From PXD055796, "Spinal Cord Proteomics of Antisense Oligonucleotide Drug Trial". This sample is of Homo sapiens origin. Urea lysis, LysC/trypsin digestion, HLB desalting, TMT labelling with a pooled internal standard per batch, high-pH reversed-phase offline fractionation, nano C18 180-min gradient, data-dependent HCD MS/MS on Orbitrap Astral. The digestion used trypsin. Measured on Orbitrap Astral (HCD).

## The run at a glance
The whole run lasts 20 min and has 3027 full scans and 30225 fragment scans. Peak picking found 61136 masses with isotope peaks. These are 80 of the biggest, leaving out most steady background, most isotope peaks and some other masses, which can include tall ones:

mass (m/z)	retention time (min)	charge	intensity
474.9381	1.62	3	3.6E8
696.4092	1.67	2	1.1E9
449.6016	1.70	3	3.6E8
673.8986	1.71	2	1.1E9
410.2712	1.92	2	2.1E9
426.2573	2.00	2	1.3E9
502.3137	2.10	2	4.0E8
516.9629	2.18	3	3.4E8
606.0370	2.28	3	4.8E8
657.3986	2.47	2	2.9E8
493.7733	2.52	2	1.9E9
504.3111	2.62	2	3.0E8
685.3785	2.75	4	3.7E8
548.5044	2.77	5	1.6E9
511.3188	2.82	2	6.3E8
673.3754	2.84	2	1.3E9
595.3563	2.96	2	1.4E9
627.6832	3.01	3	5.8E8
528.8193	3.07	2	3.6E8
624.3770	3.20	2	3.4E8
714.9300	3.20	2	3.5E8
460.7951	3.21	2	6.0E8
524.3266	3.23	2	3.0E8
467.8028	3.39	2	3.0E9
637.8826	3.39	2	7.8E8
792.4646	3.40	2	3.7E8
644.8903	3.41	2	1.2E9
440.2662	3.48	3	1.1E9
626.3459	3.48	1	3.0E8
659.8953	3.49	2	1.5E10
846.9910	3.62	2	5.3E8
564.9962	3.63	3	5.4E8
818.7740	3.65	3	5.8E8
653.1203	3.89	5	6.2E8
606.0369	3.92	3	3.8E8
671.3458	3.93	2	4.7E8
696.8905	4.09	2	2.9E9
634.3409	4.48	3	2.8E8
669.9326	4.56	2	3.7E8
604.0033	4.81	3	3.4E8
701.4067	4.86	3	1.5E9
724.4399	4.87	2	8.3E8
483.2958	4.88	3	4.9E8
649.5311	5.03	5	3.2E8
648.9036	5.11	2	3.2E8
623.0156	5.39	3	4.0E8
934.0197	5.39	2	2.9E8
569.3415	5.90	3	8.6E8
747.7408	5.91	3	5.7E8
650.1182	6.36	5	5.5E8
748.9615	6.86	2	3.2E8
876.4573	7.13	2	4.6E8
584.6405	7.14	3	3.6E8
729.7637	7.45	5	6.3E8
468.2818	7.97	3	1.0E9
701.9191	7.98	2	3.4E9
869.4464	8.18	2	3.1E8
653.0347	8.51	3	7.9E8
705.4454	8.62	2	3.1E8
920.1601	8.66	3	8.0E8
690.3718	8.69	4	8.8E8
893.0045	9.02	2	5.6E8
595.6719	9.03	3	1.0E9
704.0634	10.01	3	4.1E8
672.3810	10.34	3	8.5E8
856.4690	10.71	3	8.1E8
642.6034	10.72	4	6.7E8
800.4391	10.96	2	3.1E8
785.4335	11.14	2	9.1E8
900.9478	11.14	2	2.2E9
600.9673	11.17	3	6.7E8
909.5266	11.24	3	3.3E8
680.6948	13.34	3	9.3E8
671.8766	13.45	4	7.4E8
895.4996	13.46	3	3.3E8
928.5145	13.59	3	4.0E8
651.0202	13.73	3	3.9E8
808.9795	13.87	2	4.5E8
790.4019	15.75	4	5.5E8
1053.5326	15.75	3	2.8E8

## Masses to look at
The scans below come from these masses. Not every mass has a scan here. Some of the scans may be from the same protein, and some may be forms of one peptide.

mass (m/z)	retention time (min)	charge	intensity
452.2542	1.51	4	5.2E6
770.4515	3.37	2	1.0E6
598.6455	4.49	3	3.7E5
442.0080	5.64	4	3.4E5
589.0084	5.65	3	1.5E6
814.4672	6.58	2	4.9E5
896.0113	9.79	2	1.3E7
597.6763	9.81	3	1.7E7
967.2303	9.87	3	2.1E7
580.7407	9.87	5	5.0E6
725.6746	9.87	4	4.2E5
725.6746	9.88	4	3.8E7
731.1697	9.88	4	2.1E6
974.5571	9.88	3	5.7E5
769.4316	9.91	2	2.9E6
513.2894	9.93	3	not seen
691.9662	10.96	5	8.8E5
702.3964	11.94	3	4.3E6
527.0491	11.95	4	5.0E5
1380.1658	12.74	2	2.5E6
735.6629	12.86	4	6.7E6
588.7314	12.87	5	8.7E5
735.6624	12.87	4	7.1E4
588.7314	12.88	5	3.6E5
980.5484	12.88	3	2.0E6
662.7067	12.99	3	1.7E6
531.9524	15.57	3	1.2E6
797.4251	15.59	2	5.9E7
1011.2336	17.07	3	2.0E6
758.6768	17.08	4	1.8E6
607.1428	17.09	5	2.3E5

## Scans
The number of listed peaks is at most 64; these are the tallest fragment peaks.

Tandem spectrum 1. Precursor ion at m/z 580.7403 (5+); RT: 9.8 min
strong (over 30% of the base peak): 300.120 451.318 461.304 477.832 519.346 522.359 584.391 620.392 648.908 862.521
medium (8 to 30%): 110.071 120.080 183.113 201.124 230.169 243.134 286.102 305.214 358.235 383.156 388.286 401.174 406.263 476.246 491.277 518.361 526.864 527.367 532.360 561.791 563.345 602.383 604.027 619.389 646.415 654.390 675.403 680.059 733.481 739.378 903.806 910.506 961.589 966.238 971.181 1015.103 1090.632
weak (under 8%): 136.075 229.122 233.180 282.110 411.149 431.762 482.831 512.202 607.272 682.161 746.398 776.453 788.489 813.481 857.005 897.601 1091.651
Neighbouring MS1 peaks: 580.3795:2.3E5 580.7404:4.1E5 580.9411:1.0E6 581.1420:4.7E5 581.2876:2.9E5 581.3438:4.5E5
Best hit: (+304.21)-TITLEVEPSDTIENVK(+304.21)AK(+304.21)
Conf.: 99%
Peak annotations:
ion	m/z
y3++	477.832
b3	620.392
y6++	648.908
b5	862.521
y1	451.318
b2	519.346
y5++	584.391
y2	522.359
int(PSD)	300.120
b3-H2O	602.383
b4	733.481
intact tag	305.214
y4++	527.367
b1	406.263
b6	961.589
int(LE)	243.134
b7	1090.632
y11+++	604.027
y13+++	680.059
y10++	857.005
int(PSD-H2O)	282.110
y9++	813.481

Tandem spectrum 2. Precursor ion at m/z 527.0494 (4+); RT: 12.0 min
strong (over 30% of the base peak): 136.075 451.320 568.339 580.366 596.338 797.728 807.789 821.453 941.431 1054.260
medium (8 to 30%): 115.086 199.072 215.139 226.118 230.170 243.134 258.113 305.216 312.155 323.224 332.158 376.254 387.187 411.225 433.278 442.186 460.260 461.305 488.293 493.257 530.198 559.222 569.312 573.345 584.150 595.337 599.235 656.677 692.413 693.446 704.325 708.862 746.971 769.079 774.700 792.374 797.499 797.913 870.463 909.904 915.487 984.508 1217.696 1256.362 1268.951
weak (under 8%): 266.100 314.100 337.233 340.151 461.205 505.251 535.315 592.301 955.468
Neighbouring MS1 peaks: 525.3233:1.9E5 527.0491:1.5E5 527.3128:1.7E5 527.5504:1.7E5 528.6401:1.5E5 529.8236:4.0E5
Best hit: (+304.21)-AGYPQYVSEILEK(+304.21)
Conf.: 99%
Peak annotations:
ion	m/z
y2	580.366
y1	451.320
b3	596.338
immonium Y	136.075
b5	821.453
a3	568.339
b2	433.278
y3	693.446
b6	984.508
b1	376.254
int(PQYVSE)	704.325
intact tag	305.216

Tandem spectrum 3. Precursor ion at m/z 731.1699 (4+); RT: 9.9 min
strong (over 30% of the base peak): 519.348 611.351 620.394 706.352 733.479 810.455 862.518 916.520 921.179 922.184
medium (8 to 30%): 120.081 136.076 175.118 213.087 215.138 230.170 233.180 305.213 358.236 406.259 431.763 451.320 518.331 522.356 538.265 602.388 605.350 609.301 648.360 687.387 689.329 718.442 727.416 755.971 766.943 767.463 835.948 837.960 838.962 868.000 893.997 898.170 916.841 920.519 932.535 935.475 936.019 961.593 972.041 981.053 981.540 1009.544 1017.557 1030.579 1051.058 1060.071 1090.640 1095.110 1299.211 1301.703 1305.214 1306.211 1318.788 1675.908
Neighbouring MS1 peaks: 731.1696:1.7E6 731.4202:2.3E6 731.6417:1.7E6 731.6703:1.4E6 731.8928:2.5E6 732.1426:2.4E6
Compared with scan 1, the neutral mass is about 21.99 Da heavier. The peaks in common include that scan's b2, b3, b4, b5, b6, b7, y1 and y2. Shifted by that mass, divided by the ion's charge: that scan's y10++ to 868.000, y11+++ to 611.351, y13+++ to 687.387.
Best hit: (+304.21)-TITLEVEPSDTIENVK(+304.21)AK(+304.21) with a sodium ion in place of a proton (+21.982 Da) (unlocalised)
Conf.: 90%
Peak annotations:
ion	m/z
y11++	916.520
b5	862.518
b3	620.394
y11+++	611.351
b4	733.479
b2	519.348
b1	406.259
y12++	981.053
intact tag	305.213
b3-H2O	602.388
y1	451.320
y13+++	687.387
b6	961.593
y14++	1095.110
b7	1090.640
y12-H2O++	972.041
y10++	868.000
y2	522.356
y13++	1030.579
int(IT)	215.138
y8++	755.971

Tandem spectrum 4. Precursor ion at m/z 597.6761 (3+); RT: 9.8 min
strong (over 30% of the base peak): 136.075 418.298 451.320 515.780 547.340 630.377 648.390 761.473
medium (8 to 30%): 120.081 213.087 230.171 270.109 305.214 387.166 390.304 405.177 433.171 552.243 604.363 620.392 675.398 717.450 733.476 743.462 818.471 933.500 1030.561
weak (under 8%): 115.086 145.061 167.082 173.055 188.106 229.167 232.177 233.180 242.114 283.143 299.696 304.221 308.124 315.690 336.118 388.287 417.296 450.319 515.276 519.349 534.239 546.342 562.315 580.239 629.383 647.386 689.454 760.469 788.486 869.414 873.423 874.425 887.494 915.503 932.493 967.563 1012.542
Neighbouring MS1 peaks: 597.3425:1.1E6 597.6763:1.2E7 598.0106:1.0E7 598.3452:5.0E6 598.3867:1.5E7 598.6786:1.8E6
Best hit: (+304.21)-IETIPN(+0.98)GYFK(+304.21)
Conf.: 99%
Peak annotations:
ion	m/z
b3	648.390
y6++	515.780
b4	761.473
y1	451.320
b2	547.340
b3-H2O	630.377
b1	418.298
immonium Y	136.075
y5	933.500
int(PN(+0.98)G)	270.109
int(PN(+0.98))	213.087
b4-H2O	743.462
y4	818.471
immonium F	120.081
a4	733.476
intact tag	305.214
a3	620.392
a1	390.304
int(PN(+0.98)GY)	433.171
int(N(+0.98)GY)	336.118
a2	519.349
int(N(+0.98)G-CO)	145.061
y2++	299.696
int(PN(+0.98)GYF)	580.239
int(N(+0.98)G)	173.055

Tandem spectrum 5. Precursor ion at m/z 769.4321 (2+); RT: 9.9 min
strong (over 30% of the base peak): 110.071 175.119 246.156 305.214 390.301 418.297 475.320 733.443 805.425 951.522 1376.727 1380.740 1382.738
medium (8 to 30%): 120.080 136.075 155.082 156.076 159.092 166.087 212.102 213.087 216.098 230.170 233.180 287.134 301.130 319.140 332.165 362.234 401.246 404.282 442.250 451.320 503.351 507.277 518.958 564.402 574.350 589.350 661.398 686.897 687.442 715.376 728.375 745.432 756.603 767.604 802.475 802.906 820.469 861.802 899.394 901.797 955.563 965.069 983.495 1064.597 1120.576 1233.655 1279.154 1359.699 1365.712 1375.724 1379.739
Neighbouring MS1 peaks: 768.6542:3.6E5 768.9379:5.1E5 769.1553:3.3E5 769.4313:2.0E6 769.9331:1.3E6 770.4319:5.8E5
Best hit: (+304.21)-LLSDSMLVEAR
Conf.: 99%
Peak annotations:
ion	m/z
y2	246.156
y7	805.425
y1	175.119
intact tag	305.214
b1	418.297
b6	951.522
b4	733.443
a1	390.301
y10	1120.576
b7	1064.597
b5	820.469
b5-H2O	802.475
int(SML)	332.165

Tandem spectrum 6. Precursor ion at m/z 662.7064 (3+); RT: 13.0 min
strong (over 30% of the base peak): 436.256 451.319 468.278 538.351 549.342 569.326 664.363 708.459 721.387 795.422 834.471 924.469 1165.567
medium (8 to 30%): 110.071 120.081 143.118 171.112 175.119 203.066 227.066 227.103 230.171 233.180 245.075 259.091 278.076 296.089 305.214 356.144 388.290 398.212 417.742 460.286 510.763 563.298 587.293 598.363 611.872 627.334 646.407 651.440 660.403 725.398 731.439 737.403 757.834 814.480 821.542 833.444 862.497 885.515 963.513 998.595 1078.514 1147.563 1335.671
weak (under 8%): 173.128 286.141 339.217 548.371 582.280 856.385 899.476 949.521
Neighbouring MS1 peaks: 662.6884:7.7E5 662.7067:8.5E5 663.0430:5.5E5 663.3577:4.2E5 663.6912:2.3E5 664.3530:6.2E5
Best hit: (+304.21)-MLN(+0.98)GLEDSIGLSK(+304.21)
Conf.: 99%
Peak annotations:
ion	m/z
y2	538.351
b5	834.471
y4	708.459
b4	721.387
y1	451.319
b3	664.363
b8	1165.567
b2	549.342
b1	436.256
y3	651.440
intact tag	305.214
b6	963.513
int(ED-H2O)	227.066
b10	1335.671
int(GL-CO)	143.118
b8-H2O	1147.563
y5	821.542
int(GL)	171.112
int(ED)	245.075
int(DS)	203.066
int(LN(+0.98)G)	286.141

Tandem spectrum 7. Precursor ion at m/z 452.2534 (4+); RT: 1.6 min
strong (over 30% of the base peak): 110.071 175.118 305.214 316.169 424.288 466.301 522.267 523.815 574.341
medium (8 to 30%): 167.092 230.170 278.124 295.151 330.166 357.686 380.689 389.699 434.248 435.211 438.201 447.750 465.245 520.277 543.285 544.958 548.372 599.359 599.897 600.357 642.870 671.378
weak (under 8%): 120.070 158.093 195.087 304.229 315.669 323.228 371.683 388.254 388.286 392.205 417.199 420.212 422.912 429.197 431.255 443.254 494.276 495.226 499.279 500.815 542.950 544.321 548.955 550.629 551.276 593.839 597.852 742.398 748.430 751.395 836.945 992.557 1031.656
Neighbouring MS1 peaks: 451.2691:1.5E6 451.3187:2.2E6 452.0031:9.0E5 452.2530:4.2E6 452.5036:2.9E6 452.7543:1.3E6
Best hit: (+304.21)-C(+57.02)GHTN(+0.98)NLRPK(+304.21)
Conf.: 98%
Peak annotations:
ion	m/z
immonium H	110.071
y7++	574.341
intact tag	305.214
y5++	466.301
b2	522.267
y6++	523.815
b1	465.245
y2	548.372
parent-H2O++++	447.750
b4++	380.689
y9++	671.378
int(GH-CO)	167.092
b5++	438.201
y8++	642.870
b3++	330.166
b5-H2O++	429.197
b6++	495.226
b8+++	420.212
b4-H2O++	371.683
int(GH)	195.087
a2	494.276

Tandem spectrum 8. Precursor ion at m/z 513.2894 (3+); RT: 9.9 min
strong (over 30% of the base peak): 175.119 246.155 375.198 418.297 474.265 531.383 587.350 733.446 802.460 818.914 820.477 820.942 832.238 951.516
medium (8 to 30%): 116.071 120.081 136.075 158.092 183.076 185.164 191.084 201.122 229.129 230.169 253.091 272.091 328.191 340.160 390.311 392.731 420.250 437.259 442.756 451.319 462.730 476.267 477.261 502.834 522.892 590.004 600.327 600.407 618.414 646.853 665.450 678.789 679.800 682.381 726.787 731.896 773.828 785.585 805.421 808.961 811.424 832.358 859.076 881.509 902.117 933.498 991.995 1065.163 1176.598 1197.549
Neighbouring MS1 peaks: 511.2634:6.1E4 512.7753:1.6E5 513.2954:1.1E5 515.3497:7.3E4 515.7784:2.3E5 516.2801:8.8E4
The same neutral mass as scan 5, at another charge and at about the same time. The peaks in common include scan 5's b1, b4, b5, b6, y1, y2 and y7.
Best hit: (+304.21)-LLSDSMLVEAR
Conf.: 99%
Peak annotations:
ion	m/z
y5	587.350
y4	474.265
y2	246.155
b4	733.446
b5-H2O	802.460
b5	820.477
y3	375.198
y1	175.119
b1	418.297
b2	531.383
b6	951.516
y2-NH3	229.129
y1-NH3	158.092
int(LS)	201.122
b3-H2O	600.407
b3	618.414
b6-H2O	933.498
y7	805.421

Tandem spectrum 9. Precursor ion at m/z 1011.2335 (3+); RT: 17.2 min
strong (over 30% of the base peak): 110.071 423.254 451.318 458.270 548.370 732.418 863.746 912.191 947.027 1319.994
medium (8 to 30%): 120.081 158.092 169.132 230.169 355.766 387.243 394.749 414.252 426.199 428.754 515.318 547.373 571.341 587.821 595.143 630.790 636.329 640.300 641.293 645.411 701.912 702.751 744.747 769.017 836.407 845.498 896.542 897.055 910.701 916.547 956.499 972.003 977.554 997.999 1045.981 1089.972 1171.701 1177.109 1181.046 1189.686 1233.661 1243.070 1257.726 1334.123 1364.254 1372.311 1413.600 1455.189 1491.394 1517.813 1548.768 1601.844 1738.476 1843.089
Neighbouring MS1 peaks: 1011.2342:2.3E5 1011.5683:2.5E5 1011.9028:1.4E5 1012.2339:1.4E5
Best hit: (+304.21)-NLEALALDLMEPEQAVDLTLPK(+304.21)
Conf.: 90%
Peak annotations:
ion	m/z
y2	548.370
b4	732.418
y1	451.318
b5	845.498
b11	1517.813
b9	1257.726

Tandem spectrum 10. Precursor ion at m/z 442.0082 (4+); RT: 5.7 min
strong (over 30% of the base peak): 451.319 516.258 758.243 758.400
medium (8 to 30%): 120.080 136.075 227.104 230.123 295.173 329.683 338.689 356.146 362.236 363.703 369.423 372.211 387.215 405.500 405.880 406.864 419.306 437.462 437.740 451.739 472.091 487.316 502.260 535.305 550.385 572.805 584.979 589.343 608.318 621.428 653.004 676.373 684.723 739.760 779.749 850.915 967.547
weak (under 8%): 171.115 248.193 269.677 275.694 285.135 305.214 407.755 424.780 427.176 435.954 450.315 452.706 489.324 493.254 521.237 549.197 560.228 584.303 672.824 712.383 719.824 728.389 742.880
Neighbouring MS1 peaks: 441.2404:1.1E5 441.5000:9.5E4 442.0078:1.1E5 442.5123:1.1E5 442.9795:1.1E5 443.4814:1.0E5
Best hit: (+304.21)-HFSPEEIAVK(+304.21)
Conf.: 99%
Peak annotations:
ion	m/z
y1	451.319
b6++	516.258
b4++	387.215
b3	676.373
b5++	451.739
b7++	572.805
b8++	608.318
b2++	295.173
immonium F	120.080
int(PEE)	356.146
b2	589.343
b3++	338.689
int(PE)	227.104
y2	550.385
y3	621.428
b3-H2O++	329.683
intact tag	305.214
y2++	275.694

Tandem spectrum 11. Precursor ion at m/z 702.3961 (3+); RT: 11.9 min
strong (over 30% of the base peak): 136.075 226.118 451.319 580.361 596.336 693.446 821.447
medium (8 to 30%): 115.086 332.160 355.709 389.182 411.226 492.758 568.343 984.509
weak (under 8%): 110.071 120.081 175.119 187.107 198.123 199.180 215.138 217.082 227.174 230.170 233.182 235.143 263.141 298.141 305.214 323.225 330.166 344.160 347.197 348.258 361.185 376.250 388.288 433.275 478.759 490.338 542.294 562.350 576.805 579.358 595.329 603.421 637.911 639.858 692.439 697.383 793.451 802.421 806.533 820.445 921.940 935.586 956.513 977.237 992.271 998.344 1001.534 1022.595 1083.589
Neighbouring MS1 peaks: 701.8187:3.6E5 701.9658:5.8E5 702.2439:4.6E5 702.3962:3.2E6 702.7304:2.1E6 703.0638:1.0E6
Same neutral mass as scan 2, in a different charge state and at about the same time. The peaks in common include that scan's b1, b2, b3, b5, b6, y1, y2 and y3.
Best hit: (+304.21)-AGYPQYVSEILEK(+304.21)
Conf.: 99%
Peak annotations:
ion	m/z
b3	596.336
b5	821.447
immonium Y	136.075
y2	580.361
y1	451.319
y3	693.446
int(PQ)	226.118
b6	984.509
a3	568.343
int(YPQ)	389.182
y4	806.533
int(SE)	217.082
b1	376.250
a5	793.451
b2	433.275
intact tag	305.214
int(YV-CO)	235.143
y2-H2O	562.350
a6	956.513
y6	1022.595
int(VS)	187.107
int(IL-CO)	199.180
int(PQ-CO)	198.123
int(YV)	263.141
y5	935.586
int(SEI)	330.166
a1	348.258
b7	1083.589
int(IL)	227.174

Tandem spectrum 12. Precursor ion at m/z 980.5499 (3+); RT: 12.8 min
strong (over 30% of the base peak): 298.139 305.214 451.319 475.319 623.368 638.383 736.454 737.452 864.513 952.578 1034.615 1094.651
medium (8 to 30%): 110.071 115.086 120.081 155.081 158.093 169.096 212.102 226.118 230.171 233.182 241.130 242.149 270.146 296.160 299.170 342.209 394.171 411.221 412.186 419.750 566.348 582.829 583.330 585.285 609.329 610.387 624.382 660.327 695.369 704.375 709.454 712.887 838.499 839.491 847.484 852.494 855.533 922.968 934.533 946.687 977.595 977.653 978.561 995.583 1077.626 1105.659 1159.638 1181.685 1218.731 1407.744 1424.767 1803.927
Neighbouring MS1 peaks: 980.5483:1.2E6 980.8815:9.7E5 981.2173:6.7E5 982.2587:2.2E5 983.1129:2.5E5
Best hit: (+304.21)-GIYVTR(+0.98)VSEGGPAEIAGLQIGDK(+304.21)
Conf.: 90%
Peak annotations:
ion	m/z
y3	623.368
b4	737.452
b3	638.383
y1	451.319
int(PAE)	298.139
b2	475.319
y4	736.454
b7	1094.651
y7	1034.615
y5	864.513
intact tag	305.214
b5	838.499
y2	566.348
b11++	712.887
int(LQ)	242.149
int(PA)	169.096
b7-NH3	1077.626
a3	610.387
y8	1105.659
int(GGP)	212.102
y5-NH3	847.484
b6	995.583
y6	977.595
b8	1181.685
a4	709.454
b6-NH3	978.561
b11-NH3++	704.375
int(PAEI)	411.221
int(GP)	155.081
int(GLQ)	299.170
b11-NH3	1407.744
y9	1218.731
b8-NH3++ M+1	583.330
b8-NH3++	582.829
b11	1424.767
int(GPA)	226.118

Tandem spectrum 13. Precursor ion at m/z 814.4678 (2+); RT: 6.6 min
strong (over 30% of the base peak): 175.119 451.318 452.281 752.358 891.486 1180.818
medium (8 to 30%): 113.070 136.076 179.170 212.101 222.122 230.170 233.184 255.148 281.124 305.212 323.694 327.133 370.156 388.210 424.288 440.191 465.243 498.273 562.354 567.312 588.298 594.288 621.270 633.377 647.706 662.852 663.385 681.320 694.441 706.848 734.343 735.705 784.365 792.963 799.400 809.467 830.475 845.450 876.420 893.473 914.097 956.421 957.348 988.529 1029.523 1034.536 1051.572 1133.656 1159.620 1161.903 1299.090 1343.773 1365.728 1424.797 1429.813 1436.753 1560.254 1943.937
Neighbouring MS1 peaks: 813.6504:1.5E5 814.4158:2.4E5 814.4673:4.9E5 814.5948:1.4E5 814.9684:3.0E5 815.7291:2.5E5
Best hit: unassigned

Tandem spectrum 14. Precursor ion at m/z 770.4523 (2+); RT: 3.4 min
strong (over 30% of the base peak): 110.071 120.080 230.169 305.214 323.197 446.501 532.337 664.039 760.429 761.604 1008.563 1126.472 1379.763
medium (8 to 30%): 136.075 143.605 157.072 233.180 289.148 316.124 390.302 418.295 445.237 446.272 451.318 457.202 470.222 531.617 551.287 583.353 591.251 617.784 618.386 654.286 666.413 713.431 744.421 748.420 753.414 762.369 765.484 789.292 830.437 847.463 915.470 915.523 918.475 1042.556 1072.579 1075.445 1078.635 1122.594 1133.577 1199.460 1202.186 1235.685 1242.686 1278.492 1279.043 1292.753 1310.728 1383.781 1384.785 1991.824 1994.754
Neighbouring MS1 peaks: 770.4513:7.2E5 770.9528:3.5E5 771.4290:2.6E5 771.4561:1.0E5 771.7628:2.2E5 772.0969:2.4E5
Best hit: (+304.21)-LNNNSIEK(+304.21)
Conf.: 98%
Peak annotations:
ion	m/z
intact tag	305.214
b2	532.337
y6	1008.563
b4	760.429
b1	418.295
y1	451.318
b7-NH3	1072.579
y7	1122.594
a3	618.386
a1	390.302
b5-NH3	830.437
b5	847.463

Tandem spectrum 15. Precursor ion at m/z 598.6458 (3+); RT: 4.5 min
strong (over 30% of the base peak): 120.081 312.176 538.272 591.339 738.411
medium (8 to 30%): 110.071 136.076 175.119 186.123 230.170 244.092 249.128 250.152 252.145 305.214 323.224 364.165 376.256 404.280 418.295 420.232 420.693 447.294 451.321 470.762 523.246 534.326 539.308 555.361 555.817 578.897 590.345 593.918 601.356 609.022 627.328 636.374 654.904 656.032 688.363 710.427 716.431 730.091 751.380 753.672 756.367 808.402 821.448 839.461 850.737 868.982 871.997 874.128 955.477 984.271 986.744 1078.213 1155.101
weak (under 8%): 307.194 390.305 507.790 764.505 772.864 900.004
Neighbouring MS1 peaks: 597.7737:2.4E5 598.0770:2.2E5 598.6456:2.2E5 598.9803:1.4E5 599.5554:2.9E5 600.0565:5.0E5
Best hit: (+304.21)-AASGFTFGNVPEHR
Conf.: 99%
Peak annotations:
ion	m/z
immonium F	120.081
y4	538.272
b4	591.339
y2	312.176
b5	738.411
y7	808.402
immonium H	110.071
y1	175.119
b3	534.326
y8	955.477
b2	447.294
b1	376.256
b6-H2O	821.448
y6	751.380
b6	839.461
intact tag	305.214

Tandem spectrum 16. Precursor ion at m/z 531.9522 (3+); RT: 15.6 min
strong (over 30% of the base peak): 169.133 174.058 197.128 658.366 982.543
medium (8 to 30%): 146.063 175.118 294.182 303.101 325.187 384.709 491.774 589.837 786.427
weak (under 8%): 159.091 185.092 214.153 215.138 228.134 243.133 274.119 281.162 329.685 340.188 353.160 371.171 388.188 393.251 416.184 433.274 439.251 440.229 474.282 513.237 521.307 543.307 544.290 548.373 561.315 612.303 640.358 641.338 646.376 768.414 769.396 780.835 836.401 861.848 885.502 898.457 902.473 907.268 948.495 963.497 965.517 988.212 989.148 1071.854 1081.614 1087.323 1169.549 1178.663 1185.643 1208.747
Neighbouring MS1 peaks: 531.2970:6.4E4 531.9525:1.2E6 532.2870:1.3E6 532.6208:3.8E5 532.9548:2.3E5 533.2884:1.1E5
Best hit: (+42.01)-MEIPVPVQPSWLR
Conf.: 99%
Peak annotations:
ion	m/z
y5	658.366
int(PV-CO)	169.133
y8	982.543
int(PV)	197.128
b1	174.058
b2	303.101
a1	146.063
y8++	491.774
int(PVQ)	325.187
y6	786.427
y1	175.118
y10++	589.837
int(PVP)	294.182
y6-H2O++	384.709
b3	416.184
immonium W	159.091
y4	561.315
int(PSW)	371.171
y5-NH3	641.338
int(EI-CO)	215.138
y3	474.282
y11++	646.376
int(PVPVQ)	521.307
y6-NH3	769.396
y10	1178.663
int(EIP)	340.188
y5-H2O	640.358
y7	885.502
y5++	329.685
int(PVPV)	393.251
int(VQ)	228.134
a3	388.188
int(EI)	243.133
int(PSW-H2O)	353.160
y9	1081.614
b5	612.303
y4++	281.162
int(PS)	185.092
b4	513.237
y8-NH3	965.517
y4-H2O	543.307
y4-NH3	544.290
y6-H2O	768.414
int(SW)	274.119

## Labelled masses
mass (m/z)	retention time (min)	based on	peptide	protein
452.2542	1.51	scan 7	(+304.21)-C(+57.02)GHTN(+0.98)NLRPK(+304.21)	UBA52
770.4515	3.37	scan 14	(+304.21)-LNNNSIEK(+304.21)	PRELP
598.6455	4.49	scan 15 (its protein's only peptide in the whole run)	(+304.21)-AASGFTFGNVPEHR	GRID2 (rests on one peptide)
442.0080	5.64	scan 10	(+304.21)-HFSPEEIAVK(+304.21)	HSPB6
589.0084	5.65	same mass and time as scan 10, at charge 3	(+304.21)-HFSPEEIAVK(+304.21)	HSPB6
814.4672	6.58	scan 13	not assigned	-
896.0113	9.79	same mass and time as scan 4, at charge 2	(+304.21)-IETIPN(+0.98)GYFK(+304.21)	PRELP
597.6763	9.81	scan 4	(+304.21)-IETIPN(+0.98)GYFK(+304.21)	PRELP
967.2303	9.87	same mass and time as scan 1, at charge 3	(+304.21)-TITLEVEPSDTIENVK(+304.21)AK(+304.21)	UBA52 (or a close relative)
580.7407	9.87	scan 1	(+304.21)-TITLEVEPSDTIENVK(+304.21)AK(+304.21)	UBA52 (or a close relative)
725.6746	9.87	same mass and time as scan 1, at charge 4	(+304.21)-TITLEVEPSDTIENVK(+304.21)AK(+304.21)	UBA52 (or a close relative)
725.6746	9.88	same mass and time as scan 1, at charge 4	(+304.21)-TITLEVEPSDTIENVK(+304.21)AK(+304.21)	UBA52 (or a close relative)
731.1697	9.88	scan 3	(+304.21)-TITLEVEPSDTIENVK(+304.21)AK(+304.21) and a sodium ion in place of a proton (+21.982 Da), position not fixed by the fragments	UBA52 (or a close relative)
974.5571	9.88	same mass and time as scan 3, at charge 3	(+304.21)-TITLEVEPSDTIENVK(+304.21)AK(+304.21) plus a sodium ion in place of a proton (+21.982 Da), site not determined	UBA52 (or a close relative)
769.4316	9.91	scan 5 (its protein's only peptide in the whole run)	(+304.21)-LLSDSMLVEAR	HDAC11 (rests on one peptide)
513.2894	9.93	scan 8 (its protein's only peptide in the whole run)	(+304.21)-LLSDSMLVEAR	HDAC11 (rests on one peptide)
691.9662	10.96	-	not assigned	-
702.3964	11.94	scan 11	(+304.21)-AGYPQYVSEILEK(+304.21)	LRPPRC
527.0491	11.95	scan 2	(+304.21)-AGYPQYVSEILEK(+304.21)	LRPPRC
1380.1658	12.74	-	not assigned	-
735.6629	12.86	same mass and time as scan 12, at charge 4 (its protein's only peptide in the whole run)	(+304.21)-GIYVTR(+0.98)VSEGGPAEIAGLQIGDK(+304.21)	TAX1BP3 (rests on one peptide)
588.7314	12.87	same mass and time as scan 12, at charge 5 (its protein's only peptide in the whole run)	(+304.21)-GIYVTR(+0.98)VSEGGPAEIAGLQIGDK(+304.21)	TAX1BP3 (rests on one peptide)
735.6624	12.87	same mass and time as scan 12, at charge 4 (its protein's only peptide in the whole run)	(+304.21)-GIYVTR(+0.98)VSEGGPAEIAGLQIGDK(+304.21)	TAX1BP3 (rests on one peptide)
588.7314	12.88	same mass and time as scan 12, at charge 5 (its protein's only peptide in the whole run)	(+304.21)-GIYVTR(+0.98)VSEGGPAEIAGLQIGDK(+304.21)	TAX1BP3 (rests on one peptide)
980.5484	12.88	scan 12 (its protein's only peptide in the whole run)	(+304.21)-GIYVTR(+0.98)VSEGGPAEIAGLQIGDK(+304.21)	TAX1BP3 (rests on one peptide)
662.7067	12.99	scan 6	(+304.21)-MLN(+0.98)GLEDSIGLSK(+304.21)	LRPPRC
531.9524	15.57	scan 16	(+42.01)-MEIPVPVQPSWLR	HSPB6
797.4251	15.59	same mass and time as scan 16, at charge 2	(+42.01)-MEIPVPVQPSWLR	HSPB6
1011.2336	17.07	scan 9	(+304.21)-NLEALALDLMEPEQAVDLTLPK(+304.21)	XRCC6
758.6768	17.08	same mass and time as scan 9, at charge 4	(+304.21)-NLEALALDLMEPEQAVDLTLPK(+304.21)	XRCC6
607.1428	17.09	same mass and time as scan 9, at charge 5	(+304.21)-NLEALALDLMEPEQAVDLTLPK(+304.21)	XRCC6

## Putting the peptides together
- Scans 1, 3 and 7: 2 peptides of Ubiquitin-ribosomal protein eL40 fusion protein (UBA52, P62987). These scans cover residues 12-29 and 115-124 of its 128 residues. 1 of the peptides could also come from a close relative.
- Scans 2, 6 and 11: 2 peptides of Leucine-rich PPR motif-containing protein, mitochondrial (LRPPRC, P42704). These scans cover residues 315-327 and 1164-1176 of its 1394 residues.
- Scans 4 and 14: 2 peptides of Prolargin (PRELP, P51888). These scans cover residues 254-263 and 318-325 of its 382 residues.
- Scans 10 and 16: 2 peptides of Heat shock protein beta-6 (HSPB6, O14558). These scans cover residues 1-13 and 82-91 of its 160 residues.